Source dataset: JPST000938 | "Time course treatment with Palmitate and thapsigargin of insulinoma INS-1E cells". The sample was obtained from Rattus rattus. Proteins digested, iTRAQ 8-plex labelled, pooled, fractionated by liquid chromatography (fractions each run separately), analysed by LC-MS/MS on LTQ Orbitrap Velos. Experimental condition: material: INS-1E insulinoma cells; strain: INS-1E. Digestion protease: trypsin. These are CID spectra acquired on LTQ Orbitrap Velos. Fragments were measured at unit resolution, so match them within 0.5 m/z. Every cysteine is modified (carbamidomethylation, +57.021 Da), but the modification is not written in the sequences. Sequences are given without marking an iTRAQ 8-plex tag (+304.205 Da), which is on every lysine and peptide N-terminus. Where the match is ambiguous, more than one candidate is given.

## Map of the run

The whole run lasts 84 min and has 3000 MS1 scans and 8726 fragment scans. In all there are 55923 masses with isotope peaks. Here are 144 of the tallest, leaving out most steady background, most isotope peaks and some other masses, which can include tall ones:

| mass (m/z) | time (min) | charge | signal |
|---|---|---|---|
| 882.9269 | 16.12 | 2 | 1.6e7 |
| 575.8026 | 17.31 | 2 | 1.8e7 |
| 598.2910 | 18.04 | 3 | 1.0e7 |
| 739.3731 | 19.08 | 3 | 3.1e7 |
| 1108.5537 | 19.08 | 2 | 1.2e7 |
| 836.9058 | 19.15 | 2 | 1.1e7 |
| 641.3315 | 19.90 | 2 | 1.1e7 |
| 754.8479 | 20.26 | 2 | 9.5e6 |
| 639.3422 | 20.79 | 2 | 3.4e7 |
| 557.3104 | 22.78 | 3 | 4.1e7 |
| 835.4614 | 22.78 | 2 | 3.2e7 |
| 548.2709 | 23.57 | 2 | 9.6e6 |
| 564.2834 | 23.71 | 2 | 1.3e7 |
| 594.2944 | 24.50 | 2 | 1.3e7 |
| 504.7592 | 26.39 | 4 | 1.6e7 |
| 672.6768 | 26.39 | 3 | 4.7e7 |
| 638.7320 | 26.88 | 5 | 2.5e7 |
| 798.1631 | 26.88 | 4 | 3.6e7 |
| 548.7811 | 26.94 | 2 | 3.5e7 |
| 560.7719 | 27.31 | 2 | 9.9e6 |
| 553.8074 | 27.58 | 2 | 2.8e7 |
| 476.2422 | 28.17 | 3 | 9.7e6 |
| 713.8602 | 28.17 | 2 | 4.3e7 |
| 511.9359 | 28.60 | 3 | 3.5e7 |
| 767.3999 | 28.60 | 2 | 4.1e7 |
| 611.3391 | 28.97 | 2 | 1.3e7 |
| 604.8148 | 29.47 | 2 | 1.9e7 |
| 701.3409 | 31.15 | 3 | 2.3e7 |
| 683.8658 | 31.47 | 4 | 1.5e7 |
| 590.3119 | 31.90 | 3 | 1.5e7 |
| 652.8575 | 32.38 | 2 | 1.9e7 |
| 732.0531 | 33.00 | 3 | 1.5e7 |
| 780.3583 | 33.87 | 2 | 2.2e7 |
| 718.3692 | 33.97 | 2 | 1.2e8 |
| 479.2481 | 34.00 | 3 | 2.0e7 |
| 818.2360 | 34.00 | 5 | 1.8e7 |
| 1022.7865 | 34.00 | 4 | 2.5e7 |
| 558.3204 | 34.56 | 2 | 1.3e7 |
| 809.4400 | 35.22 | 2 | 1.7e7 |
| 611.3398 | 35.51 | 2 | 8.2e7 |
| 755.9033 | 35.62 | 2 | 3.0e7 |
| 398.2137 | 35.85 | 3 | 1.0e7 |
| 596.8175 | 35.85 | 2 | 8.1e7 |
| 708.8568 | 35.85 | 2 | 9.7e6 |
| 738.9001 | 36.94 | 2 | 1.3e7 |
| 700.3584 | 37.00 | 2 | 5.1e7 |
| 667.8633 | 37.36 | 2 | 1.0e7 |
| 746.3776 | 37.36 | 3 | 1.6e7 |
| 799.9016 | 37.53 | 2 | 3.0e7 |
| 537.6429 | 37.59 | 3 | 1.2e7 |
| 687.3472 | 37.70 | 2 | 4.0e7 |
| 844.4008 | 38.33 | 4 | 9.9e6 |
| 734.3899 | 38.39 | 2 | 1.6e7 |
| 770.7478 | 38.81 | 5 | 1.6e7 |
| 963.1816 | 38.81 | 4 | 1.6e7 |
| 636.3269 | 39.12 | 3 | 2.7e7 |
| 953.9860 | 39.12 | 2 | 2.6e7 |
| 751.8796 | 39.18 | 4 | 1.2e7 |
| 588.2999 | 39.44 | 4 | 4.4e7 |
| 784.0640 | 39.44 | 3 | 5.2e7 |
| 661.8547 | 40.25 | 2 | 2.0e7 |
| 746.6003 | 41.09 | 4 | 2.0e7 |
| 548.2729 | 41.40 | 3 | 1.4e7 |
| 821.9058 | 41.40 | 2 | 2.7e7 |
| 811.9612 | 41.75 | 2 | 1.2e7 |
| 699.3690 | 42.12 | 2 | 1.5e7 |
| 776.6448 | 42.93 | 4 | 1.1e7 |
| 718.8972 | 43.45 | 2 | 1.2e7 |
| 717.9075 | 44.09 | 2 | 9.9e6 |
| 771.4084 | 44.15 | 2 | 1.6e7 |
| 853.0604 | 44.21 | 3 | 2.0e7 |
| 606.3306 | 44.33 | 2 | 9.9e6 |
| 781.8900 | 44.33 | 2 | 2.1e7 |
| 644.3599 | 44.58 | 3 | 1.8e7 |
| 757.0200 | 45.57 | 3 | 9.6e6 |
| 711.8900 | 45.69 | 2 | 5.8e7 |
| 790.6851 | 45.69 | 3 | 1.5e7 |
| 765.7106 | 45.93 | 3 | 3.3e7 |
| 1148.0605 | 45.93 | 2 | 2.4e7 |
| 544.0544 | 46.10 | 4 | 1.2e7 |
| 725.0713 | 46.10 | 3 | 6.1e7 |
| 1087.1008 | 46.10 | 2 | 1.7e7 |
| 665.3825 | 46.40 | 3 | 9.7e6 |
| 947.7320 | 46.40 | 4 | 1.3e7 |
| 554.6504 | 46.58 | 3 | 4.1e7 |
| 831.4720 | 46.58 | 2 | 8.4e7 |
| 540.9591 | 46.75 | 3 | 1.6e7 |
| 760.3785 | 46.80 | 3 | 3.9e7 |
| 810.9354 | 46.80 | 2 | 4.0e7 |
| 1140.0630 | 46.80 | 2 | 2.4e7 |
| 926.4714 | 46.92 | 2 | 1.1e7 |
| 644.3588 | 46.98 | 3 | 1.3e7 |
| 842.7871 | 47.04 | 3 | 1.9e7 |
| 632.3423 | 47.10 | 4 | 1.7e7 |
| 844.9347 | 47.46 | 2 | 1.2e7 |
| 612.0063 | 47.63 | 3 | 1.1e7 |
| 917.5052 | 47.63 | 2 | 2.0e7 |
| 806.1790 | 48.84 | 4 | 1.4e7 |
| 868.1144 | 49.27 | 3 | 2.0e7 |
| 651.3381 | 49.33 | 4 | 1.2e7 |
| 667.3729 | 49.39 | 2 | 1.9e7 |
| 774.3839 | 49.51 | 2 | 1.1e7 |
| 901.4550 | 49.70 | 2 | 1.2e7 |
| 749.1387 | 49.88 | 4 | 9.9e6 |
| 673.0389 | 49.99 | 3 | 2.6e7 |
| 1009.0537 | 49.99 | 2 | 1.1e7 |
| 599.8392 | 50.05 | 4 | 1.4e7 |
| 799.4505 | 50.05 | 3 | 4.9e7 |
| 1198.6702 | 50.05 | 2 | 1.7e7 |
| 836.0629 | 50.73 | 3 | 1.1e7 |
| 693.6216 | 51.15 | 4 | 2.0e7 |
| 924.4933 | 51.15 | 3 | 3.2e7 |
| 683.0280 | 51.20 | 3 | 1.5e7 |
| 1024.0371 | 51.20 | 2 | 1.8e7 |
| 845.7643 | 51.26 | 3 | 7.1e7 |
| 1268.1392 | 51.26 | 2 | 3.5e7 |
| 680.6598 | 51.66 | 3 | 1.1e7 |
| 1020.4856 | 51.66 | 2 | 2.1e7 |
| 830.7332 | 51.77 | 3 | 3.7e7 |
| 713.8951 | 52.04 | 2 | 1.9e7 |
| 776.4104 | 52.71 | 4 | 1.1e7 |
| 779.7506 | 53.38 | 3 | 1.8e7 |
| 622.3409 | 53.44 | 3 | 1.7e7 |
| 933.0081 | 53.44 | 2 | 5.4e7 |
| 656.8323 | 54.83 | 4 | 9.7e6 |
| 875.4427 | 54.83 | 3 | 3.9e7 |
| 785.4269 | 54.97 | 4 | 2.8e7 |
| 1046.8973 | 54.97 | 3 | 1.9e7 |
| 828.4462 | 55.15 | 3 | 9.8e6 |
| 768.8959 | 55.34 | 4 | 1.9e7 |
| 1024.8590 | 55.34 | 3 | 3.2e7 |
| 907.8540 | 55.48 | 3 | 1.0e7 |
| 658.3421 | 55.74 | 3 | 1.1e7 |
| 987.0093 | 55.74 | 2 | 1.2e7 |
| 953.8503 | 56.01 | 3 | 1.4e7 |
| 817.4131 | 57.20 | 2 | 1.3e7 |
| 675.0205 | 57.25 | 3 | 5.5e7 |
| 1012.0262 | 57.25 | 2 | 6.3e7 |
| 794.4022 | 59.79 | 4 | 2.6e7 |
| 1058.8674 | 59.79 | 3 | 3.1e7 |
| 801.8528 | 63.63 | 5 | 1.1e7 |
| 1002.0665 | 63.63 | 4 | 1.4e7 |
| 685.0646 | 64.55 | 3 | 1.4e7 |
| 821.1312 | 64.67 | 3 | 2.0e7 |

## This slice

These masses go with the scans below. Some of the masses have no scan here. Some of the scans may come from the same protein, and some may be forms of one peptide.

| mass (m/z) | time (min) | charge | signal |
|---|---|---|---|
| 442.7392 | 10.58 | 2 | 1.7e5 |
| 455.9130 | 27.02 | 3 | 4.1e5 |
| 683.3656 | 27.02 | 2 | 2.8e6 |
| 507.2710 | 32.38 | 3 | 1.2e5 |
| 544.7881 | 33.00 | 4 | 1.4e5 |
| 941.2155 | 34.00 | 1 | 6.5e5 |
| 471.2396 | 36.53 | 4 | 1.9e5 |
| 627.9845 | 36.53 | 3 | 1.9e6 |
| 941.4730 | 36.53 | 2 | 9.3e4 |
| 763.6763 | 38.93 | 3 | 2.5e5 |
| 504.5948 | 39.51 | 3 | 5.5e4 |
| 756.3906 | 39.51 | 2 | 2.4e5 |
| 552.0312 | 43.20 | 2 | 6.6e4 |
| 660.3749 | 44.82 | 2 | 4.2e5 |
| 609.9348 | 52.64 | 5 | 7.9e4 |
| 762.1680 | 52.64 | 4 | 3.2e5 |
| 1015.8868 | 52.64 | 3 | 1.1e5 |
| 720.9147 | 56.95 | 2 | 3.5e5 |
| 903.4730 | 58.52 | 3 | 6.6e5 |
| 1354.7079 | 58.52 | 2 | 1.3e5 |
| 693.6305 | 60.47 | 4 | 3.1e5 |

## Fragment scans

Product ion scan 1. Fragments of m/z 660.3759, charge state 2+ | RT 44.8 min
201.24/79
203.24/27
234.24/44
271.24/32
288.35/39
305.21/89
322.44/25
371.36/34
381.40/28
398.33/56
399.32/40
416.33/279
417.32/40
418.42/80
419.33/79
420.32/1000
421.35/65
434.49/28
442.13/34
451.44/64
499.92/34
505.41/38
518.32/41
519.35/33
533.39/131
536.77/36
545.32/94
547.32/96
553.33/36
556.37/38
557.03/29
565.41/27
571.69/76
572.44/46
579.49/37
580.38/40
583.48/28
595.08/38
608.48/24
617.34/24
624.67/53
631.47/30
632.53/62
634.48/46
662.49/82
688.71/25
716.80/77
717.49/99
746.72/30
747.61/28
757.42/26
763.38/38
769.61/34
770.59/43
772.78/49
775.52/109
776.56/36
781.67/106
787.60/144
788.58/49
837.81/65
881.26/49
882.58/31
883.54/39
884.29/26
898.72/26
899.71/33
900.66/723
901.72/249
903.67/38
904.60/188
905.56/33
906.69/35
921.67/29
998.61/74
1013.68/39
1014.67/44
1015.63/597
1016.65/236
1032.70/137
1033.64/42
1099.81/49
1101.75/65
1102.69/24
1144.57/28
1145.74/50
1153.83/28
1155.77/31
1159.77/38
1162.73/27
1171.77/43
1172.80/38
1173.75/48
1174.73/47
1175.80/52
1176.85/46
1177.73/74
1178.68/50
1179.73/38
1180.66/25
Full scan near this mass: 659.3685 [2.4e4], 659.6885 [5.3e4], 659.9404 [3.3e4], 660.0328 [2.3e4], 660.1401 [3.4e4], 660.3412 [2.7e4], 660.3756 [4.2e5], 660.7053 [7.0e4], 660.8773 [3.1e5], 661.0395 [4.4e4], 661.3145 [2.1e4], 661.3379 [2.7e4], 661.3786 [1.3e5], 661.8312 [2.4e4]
Best hit: DLELEQLR
Posterior probability: 0.98
From: GRIP and coiled-coil domain-containing protein 1 (Gcc1, A6IEA5, Rattus norvegicus)
Explained peaks:
271.24	y2-NH3
288.35	y2
398.33	y3-H2O
416.33	y3
417.32	y3 M+1
420.32	b1
421.35	b1 M+1
505.41	a2
533.39	b2
545.32	y4
634.48	a3
662.49	b3
775.52	b4
776.56	b4 M+1
787.60	y6
788.58	y6 M+1
882.58	y7-H2O
883.54	y7-NH3
900.66	y7
901.72	y7 M+1
904.60	b5
905.56	b5 M+1
1014.67	b6-H2O
1015.63	b6-NH3
1016.65	b6-NH3 M+1
1032.70	b6
1033.64	b6 M+1
1145.74	b7

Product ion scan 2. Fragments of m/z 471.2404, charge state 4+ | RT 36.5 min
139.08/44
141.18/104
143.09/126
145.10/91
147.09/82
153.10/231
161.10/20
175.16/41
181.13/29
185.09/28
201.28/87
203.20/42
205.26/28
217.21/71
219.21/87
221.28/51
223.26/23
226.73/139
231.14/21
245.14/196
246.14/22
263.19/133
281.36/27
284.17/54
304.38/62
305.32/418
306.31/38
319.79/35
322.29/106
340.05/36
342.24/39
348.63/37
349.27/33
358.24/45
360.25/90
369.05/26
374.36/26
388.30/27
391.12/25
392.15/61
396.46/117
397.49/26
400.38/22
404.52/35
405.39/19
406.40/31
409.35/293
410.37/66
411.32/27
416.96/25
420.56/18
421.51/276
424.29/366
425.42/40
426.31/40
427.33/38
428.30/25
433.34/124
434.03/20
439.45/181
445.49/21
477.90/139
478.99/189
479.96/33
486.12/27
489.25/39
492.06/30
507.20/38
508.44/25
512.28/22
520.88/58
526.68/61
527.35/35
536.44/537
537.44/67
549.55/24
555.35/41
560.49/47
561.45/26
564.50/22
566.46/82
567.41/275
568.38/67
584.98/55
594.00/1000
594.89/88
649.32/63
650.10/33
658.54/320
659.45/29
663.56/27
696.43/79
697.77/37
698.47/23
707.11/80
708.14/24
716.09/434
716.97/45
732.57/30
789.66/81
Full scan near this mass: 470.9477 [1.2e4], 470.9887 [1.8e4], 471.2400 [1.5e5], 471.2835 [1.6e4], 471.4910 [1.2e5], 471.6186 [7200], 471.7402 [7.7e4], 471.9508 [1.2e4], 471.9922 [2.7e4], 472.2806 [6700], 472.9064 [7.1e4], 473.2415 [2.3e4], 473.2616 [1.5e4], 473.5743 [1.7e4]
Best hit: FDEDDDKSFR
Posterior probability: 0.99
From: PTPRF interacting protein alpha 1 (Ppfia1, A0A0G2K3L9, Rattus norvegicus)
Explained peaks:
175.16	y1
305.32	y2-NH3
322.29	y2
396.46	y7+++
409.35	y3
410.37	y3 M+1
421.51	y4++
424.29	a1
439.45	y8+++
477.90	y9+++
478.99	y5++
536.44	y6++
567.41	b2
568.38	b2 M+1
594.00	y7++
658.54	y8++
696.43	b3
716.09	y9++

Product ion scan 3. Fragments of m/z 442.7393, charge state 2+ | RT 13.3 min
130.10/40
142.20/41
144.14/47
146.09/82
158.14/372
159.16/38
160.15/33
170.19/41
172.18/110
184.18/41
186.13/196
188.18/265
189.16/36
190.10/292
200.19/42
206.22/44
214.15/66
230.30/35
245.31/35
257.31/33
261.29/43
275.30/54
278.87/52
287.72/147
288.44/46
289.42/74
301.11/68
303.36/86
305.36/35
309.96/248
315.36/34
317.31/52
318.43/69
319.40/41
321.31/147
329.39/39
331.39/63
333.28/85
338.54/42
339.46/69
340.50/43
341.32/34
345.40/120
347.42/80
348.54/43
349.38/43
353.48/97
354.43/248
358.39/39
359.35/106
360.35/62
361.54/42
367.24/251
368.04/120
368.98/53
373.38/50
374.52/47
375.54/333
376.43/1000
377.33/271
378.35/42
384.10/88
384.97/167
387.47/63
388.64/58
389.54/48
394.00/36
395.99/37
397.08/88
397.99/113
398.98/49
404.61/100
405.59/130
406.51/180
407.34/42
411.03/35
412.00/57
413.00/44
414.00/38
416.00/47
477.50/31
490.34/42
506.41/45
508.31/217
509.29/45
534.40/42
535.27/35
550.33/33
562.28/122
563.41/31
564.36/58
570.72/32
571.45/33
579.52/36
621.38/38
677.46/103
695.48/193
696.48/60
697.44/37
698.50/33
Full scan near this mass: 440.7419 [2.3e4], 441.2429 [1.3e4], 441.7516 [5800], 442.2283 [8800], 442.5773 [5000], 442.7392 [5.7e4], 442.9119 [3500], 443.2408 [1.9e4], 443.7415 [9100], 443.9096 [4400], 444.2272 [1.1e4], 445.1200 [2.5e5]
Best hit: unassigned

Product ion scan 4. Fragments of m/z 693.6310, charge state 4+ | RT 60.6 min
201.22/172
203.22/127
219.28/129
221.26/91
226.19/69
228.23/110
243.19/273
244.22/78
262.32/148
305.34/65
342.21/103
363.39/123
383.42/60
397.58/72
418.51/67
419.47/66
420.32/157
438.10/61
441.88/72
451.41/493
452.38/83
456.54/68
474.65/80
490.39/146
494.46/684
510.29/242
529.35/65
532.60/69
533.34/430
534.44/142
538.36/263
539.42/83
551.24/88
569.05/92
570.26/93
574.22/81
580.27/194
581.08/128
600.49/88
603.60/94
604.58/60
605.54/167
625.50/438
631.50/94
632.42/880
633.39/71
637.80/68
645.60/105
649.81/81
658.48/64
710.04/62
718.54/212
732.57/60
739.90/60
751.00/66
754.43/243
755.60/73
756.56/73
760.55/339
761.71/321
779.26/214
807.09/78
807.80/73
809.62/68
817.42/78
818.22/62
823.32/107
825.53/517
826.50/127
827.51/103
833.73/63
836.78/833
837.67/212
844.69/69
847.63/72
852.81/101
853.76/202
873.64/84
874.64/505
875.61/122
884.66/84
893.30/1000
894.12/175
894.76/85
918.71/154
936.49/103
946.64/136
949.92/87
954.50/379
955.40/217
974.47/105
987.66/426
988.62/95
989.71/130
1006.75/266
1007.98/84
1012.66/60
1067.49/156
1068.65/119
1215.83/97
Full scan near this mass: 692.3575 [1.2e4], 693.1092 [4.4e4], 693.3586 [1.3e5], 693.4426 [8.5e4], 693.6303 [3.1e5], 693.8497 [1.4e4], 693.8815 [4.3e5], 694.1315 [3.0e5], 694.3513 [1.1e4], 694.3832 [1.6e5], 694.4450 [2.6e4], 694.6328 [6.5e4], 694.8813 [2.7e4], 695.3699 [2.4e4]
Best hit: DLVQNLLDGKIEAEDFTSR
Posterior probability: 0.99
From: TATA-box binding protein associated factor 4 (Taf4, A0A0G2K849, Rattus norvegicus)
Explained peaks:
262.32	y2
363.39	y3
420.32	b1
494.46	b6++
510.29	y4
533.34	b2
625.50	y5
632.42	b3
633.39	b3 M+1
732.57	a4
754.43	y6
755.60	y6 M+1
760.55	b4
779.26	y11++
825.53	y7
826.50	y7 M+1
836.78	y12++
874.64	b5
875.61	b5 M+1
893.30	y13++
936.49	y8-H2O
949.92	y14++
954.50	y8
955.40	y8 M+1
974.47	b12++
987.66	b6
988.62	b6 M+1
1006.75	y15++
1067.49	y9
1068.65	y9 M+1
1215.83	b8

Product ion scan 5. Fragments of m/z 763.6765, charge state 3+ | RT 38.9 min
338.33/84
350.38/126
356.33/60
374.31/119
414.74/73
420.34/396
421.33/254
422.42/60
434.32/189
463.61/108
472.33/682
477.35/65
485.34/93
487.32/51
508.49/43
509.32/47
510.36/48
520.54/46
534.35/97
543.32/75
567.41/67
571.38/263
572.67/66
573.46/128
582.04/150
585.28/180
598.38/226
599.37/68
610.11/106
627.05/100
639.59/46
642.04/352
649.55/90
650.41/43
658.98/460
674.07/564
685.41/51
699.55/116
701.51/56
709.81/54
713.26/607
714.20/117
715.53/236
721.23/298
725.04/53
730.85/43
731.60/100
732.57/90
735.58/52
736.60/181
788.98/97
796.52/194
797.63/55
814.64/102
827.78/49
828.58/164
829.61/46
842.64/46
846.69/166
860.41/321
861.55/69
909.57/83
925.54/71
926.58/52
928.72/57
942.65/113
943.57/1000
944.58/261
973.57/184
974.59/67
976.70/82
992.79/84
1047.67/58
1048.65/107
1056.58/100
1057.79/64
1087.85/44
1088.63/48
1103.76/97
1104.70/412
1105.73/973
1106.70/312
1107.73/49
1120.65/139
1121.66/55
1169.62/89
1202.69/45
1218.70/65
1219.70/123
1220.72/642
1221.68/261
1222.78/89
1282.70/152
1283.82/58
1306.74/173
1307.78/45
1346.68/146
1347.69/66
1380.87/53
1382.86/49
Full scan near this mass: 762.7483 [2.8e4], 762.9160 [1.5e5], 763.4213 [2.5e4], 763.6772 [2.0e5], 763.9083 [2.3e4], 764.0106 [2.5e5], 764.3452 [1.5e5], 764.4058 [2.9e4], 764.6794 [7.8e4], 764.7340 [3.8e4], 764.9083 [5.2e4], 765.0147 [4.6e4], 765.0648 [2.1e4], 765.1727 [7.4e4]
Best hit: EHQEDPEM[+15.9949]LM[+31.9898]DLMYR
Posterior probability: 0.75
Could also be: EHQEDPEMLM[+31.9898]DLM[+15.9949]YR (0.05)
Same sequence; the site is what is uncertain.
From: Dedicator of cytokinesis 6 (Dock6, A0A8I6ANH8, Rattus norvegicus)
Explained peaks (top candidate):
338.33	y2
350.38	b3++
414.74	b4++
434.32	b1
472.33	b5++
487.32	y7++
543.32	a2
571.38	b2
585.28	b7++
658.98	b8++
674.07	y10++
699.55	b3
715.53	b9++
731.60	y11++
828.58	b4
829.61	b4 M+1
860.41	y6
861.55	y6 M+1
925.54	b5-H2O
926.58	b5-H2O M+1
943.57	b5
944.58	b5 M+1
973.57	y7
974.59	y7 M+1
976.70	b13++
1120.65	y8
1121.66	y8 M+1
1169.62	b7
1346.68	y10
1347.69	y10 M+1

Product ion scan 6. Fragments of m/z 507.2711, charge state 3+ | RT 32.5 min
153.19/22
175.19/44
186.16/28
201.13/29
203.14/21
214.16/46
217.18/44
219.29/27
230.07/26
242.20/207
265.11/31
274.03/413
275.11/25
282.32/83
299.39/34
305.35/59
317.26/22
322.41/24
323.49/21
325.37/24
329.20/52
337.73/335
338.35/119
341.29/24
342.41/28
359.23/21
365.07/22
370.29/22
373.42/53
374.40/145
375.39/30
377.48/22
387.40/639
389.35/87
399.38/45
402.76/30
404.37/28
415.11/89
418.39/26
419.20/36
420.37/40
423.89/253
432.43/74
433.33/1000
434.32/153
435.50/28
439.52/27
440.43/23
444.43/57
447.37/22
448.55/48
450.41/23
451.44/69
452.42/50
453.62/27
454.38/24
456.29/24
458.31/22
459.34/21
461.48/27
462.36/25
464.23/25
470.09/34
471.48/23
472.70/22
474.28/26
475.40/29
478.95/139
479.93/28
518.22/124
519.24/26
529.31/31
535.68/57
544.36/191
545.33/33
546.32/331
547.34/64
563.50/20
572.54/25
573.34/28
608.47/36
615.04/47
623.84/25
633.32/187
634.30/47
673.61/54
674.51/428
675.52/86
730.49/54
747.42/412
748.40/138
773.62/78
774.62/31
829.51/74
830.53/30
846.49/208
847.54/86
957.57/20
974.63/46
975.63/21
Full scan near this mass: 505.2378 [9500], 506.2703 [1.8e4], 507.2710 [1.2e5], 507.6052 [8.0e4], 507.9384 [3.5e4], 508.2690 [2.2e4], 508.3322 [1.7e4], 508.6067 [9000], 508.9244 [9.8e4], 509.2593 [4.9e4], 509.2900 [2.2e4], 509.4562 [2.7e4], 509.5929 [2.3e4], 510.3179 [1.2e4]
Best hit: QIQVNDEDVR
Posterior probability: 0.99
From: Ras-related protein Rab-23 (Rab23, D3ZRM5, Rattus norvegicus)
Explained peaks:
175.19	y1
274.03	b2++ or y2
317.26	y5++
337.73	b3++
374.40	y6++
387.40	b4++
389.35	y3
423.89	y7++
433.33	b1
434.32	b1 M+1
478.95	y8-H2O++
518.22	y4
519.24	y4 M+1
544.36	y9++
546.32	b2
547.34	b2 M+1
633.32	y5
634.30	y5 M+1
674.51	b3
675.52	b3 M+1
747.42	y6
748.40	y6 M+1
773.62	b4
774.62	b4 M+1
846.49	y7
847.54	y7 M+1

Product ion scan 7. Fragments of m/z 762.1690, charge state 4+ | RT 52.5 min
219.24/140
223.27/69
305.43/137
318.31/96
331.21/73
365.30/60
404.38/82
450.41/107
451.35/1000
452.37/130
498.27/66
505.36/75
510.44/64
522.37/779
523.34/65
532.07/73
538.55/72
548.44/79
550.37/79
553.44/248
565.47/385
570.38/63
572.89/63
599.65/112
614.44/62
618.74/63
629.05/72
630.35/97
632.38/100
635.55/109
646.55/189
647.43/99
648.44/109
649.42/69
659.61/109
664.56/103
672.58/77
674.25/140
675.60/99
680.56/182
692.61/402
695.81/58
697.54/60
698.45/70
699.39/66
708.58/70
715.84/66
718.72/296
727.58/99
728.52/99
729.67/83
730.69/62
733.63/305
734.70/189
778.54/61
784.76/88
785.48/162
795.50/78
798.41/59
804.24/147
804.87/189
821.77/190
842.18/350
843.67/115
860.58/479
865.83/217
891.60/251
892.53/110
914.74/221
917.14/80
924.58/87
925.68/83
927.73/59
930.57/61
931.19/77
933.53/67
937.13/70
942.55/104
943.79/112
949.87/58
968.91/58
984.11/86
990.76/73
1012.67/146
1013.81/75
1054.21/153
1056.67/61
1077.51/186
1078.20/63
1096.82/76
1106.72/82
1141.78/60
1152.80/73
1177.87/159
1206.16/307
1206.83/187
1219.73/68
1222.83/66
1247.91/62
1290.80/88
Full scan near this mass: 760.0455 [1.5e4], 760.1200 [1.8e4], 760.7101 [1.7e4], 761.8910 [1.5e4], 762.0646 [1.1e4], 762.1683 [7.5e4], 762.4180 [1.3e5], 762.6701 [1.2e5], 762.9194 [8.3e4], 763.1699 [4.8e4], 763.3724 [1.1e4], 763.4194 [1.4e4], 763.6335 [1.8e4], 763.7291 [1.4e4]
Best hit: IDLLDDSCIKNEEAEGLAK
Posterior probability: 0.99
From: Ras-related protein Rab-23 (Rab23, D3ZRM5, Rattus norvegicus)
Explained peaks:
318.31	y3++
451.35	y1
452.37	y1 M+1
522.37	y2
523.34	y2 M+1
635.55	y3
646.55	b3
647.43	b3 M+1
675.60	b9++ or y4-NH3
692.61	y4
821.77	y5
891.60	b10++
1177.87	b15++
1206.16	b16++

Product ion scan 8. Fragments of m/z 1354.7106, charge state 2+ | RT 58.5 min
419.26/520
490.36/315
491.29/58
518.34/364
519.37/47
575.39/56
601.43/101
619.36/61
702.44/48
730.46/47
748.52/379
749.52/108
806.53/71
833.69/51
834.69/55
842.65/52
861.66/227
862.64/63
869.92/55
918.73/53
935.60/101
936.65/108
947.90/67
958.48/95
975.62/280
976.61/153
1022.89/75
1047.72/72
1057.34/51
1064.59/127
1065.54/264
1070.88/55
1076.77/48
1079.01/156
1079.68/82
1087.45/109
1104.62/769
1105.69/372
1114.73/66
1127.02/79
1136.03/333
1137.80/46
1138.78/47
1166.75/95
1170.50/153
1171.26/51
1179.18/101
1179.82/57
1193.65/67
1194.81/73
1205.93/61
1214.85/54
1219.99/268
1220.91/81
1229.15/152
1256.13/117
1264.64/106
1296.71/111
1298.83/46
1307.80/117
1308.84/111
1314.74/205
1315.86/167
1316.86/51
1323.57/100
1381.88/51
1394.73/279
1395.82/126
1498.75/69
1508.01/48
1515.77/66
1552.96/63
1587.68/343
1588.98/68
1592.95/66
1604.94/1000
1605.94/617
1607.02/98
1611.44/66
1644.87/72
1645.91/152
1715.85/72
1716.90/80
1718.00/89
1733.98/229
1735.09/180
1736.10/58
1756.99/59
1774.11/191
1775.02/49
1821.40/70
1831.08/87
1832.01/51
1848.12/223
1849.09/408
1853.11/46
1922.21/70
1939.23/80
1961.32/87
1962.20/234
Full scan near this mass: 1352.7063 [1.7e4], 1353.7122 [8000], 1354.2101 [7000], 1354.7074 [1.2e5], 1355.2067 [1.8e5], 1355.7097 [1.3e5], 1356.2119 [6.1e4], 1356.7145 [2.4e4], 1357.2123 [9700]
Best hit: NVTELNEPLSNEERNLLSVAY
Posterior probability: 0.99
From: 14-3-3 protein gamma (Ywhag, P61983, Rattus norvegicus)
Explained peaks:
419.26	b1
490.36	a2
518.34	b2
519.37	b2 M+1
601.43	b3-H2O
619.36	b3
730.46	b4-H2O
748.52	b4
749.52	b4 M+1
833.69	a5
861.66	b5
862.64	b5 M+1
918.73	y8-NH3
935.60	y8
958.48	b6-NH3
975.62	b6
976.61	b6 M+1
1047.72	y9-NH3
1064.59	y9
1076.77	a7
1087.45	b7-NH3 or y19-H2O++
1104.62	b7
1105.69	b7 M+1
1136.03	b17++
1179.18	b18++
1193.65	y10
1296.71	b9-H2O
1307.80	y11
1308.84	y11 M+1
1314.74	b9
1315.86	b9 M+1
1394.73	y12
1395.82	y12 M+1
1498.75	b11-NH3
1508.01	y13
1515.77	b11
1604.94	y14
1605.94	y14 M+1
1644.87	b12
1715.85	y15-H2O
1716.90	y15-H2O M+1
1733.98	y15
1735.09	y15 M+1
1756.99	b13-NH3
1774.11	b13
1775.02	b13 M+1
1848.12	y16
1961.32	y17

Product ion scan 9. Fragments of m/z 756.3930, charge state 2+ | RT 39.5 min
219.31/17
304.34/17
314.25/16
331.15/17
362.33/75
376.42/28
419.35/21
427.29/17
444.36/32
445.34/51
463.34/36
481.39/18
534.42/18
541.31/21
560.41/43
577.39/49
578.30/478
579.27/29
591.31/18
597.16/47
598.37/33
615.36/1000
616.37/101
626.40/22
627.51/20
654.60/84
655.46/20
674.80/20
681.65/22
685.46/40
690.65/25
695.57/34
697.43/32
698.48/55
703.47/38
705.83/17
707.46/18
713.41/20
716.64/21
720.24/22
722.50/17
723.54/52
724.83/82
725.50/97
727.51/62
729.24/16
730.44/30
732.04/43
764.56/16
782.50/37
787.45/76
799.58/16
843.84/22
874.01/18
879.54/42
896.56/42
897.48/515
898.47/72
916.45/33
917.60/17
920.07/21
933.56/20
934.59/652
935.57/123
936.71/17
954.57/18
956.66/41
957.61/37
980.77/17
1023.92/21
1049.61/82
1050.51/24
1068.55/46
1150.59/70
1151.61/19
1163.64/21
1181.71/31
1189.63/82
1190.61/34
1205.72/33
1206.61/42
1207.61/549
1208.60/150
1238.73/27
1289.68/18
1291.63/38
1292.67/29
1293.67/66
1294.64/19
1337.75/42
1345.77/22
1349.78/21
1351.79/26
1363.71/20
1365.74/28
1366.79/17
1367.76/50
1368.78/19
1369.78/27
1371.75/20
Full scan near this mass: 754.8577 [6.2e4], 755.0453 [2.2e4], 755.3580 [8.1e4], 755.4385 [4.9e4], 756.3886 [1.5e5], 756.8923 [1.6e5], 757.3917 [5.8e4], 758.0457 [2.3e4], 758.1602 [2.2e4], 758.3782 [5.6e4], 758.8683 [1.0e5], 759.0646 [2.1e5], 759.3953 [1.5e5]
Best hit: GTDFGDGNLGVR
Posterior probability: 0.99
From: Eukaryotic elongation factor 2 kinase (Eef2k, P70531, Rattus norvegicus)
Explained peaks:
362.33	b1
444.36	y4
445.34	b2-H2O
463.34	b2
541.31	y5-NH3
560.41	b3-H2O
578.30	b3
579.27	b3 M+1
615.36	y6
616.37	y6 M+1
697.43	a4
713.41	y7-NH3
725.50	b4
730.44	y7
782.50	b5
787.45	y8
879.54	b6-H2O
897.48	b6
898.47	b6 M+1
916.45	y9-H2O
934.59	y9
935.57	y9 M+1
1049.61	y10
1068.55	b8
1150.59	y11
1151.61	y11 M+1
1163.64	b9-H2O
1181.71	b9
1238.73	b10
1337.75	b11

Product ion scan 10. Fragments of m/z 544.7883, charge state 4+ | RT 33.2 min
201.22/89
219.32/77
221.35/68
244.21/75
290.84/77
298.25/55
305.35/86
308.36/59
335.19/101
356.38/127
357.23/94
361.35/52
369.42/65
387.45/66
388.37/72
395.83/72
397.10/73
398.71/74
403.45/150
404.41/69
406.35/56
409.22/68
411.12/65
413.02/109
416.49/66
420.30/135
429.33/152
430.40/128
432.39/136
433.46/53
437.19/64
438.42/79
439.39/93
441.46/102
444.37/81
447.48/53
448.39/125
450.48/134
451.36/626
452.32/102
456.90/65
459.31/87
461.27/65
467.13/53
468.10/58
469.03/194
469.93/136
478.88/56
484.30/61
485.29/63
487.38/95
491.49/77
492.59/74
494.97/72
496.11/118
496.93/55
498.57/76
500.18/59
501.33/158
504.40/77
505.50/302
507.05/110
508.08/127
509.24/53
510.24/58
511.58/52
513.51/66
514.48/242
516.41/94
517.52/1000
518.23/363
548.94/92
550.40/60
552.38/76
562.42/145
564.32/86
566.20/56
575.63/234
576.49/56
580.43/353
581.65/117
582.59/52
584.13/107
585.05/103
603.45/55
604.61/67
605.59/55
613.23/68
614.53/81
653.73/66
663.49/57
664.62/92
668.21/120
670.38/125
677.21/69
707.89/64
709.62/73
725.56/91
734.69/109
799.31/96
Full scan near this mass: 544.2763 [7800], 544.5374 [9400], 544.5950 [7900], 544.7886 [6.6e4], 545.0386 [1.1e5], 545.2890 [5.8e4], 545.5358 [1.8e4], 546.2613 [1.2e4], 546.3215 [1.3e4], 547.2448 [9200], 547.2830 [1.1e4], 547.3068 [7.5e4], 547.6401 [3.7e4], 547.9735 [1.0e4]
Best hit: T[-18.0106]EPPLNASAGDQEEK
Posterior probability: 0.50
Could also be: TE[-18.0106]PPLNASAGDQEEK (0.20); TEPPLNAS[-18.0106]AGDQEEK (0.10)
Same sequence; the site is what is uncertain.
From: Hypoxia up-regulated protein 1 (Hyou1, Q63617, Rattus norvegicus)
Explained peaks (top candidate):
388.37	b1
451.36	y1
452.32	y1 M+1
505.50	b7++
517.52	b2
548.94	b8++
562.42	y2-H2O
580.43	y2
614.53	b3
670.38	b11++
734.69	b12++

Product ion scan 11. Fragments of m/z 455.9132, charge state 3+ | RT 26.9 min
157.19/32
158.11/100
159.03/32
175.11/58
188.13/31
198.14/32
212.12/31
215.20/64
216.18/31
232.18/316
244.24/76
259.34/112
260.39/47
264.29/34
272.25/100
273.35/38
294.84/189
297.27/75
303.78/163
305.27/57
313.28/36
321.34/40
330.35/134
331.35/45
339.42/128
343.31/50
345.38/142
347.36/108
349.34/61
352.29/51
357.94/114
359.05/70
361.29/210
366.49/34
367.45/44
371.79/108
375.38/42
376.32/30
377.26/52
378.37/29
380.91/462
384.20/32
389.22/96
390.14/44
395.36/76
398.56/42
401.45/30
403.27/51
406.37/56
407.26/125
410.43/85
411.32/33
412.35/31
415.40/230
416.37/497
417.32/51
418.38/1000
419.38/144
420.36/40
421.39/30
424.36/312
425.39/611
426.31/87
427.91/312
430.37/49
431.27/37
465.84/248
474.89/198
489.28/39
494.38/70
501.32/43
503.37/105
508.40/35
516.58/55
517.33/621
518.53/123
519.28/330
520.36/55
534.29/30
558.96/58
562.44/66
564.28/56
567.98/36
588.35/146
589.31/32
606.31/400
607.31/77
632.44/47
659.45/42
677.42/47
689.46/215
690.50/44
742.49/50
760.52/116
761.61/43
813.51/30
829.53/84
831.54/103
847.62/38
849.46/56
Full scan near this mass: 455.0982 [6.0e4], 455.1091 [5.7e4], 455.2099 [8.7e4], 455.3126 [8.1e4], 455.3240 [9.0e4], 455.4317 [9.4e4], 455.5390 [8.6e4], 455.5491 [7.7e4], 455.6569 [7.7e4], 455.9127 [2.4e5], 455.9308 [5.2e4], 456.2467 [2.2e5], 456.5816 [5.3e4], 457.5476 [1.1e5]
Best hit: LVN[+0.9840]GASASEGR
Posterior probability: 0.98
From: Galectin-3-binding protein (Lgals3bp, O70513, Rattus norvegicus)
Explained peaks:
157.19	y1-H2O
158.11	y1-NH3
175.11	y1
232.18	y2
259.34	b2++
294.84	y6-H2O++
303.78	y6++
330.35	y7-H2O++
339.42	y7++
345.38	b4++
361.29	y3
371.79	b5-H2O++
380.91	b5++
415.40	b6-H2O++
418.38	b1
419.38	b1 M+1
424.36	b6++
425.39	y9++
465.84	y10-H2O++
474.89	y10++
503.37	b8++
517.33	b2
518.53	b2 M+1
519.28	y5
520.36	y5 M+1
606.31	y6
607.31	y6 M+1
632.44	b3
677.42	y7
689.46	b4
690.50	b4 M+1
760.52	b5
761.61	b5 M+1
829.53	b6-H2O
847.62	b6
849.46	y9

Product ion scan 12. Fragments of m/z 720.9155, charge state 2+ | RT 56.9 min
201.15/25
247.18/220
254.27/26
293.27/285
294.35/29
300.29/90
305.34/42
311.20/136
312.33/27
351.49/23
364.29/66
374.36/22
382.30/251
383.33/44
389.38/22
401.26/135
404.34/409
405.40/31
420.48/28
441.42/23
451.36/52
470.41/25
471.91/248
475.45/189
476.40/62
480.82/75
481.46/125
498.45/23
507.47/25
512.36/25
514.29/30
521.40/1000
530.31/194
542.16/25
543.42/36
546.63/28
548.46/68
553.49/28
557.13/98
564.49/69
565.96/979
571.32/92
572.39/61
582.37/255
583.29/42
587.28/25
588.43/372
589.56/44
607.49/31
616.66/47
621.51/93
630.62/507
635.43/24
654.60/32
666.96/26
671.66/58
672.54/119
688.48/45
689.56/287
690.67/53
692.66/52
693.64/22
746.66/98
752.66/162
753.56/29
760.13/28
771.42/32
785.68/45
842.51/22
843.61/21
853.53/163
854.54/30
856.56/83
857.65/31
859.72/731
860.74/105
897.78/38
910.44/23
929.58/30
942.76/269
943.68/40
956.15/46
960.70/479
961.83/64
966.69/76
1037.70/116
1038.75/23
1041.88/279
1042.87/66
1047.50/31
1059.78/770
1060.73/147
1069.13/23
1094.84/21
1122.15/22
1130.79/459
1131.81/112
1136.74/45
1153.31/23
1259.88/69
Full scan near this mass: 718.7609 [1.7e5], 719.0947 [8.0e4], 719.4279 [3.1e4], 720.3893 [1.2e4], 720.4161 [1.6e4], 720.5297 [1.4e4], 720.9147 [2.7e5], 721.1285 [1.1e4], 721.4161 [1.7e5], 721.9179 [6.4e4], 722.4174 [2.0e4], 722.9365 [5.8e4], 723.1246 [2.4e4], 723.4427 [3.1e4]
Best hit: no reliable match

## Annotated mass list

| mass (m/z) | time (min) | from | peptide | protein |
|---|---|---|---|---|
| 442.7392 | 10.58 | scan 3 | unassigned | - |
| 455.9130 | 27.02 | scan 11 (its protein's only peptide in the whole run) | LVN[+0.9840]GASASEGR | Lgals3bp (rests on one peptide) |
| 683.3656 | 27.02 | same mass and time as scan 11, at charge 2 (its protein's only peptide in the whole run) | LVN[+0.9840]GASASEGR | Lgals3bp (rests on one peptide) |
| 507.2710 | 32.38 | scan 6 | QIQVNDEDVR | Rab23 |
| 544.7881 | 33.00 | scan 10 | T[-18.0106]EPPLNASAGDQEEK (site uncertain) | Hyou1 |
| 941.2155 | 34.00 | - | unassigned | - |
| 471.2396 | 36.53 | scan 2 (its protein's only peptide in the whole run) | FDEDDDKSFR | Ppfia1 (rests on one peptide) |
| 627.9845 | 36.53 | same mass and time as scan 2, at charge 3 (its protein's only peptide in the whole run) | FDEDDDKSFR | Ppfia1 (rests on one peptide) |
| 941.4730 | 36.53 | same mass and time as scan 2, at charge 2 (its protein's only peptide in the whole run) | FDEDDDKSFR | Ppfia1 (rests on one peptide) |
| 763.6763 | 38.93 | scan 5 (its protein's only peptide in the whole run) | EHQEDPEM[+15.9949]LM[+31.9898]DLMYR (site uncertain) | Dock6 (rests on one peptide) |
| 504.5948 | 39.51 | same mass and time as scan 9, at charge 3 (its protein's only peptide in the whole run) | GTDFGDGNLGVR | Eef2k (rests on one peptide) |
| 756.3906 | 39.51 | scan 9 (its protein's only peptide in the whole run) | GTDFGDGNLGVR | Eef2k (rests on one peptide) |
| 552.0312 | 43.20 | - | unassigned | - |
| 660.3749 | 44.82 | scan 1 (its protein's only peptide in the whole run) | DLELEQLR | Gcc1 (rests on one peptide) |
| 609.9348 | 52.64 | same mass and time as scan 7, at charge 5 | IDLLDDSCIKNEEAEGLAK | Rab23 |
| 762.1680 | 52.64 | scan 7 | IDLLDDSCIKNEEAEGLAK | Rab23 |
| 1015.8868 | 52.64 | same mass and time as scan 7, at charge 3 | IDLLDDSCIKNEEAEGLAK | Rab23 |
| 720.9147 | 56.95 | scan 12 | unassigned | - |
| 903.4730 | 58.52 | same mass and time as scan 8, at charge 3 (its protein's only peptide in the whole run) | NVTELNEPLSNEERNLLSVAY | Ywhag (rests on one peptide) |
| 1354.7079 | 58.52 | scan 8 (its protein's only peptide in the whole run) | NVTELNEPLSNEERNLLSVAY | Ywhag (rests on one peptide) |
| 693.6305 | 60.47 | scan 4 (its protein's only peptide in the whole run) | DLVQNLLDGKIEAEDFTSR | Taf4 (rests on one peptide) |

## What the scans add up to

- Scans 6 and 7: 2 peptides of Ras-related protein Rab-23 (Rab23, D3ZRM5, Rattus norvegicus). These scans cover residues 50-59 and 123-141 of its 237 residues.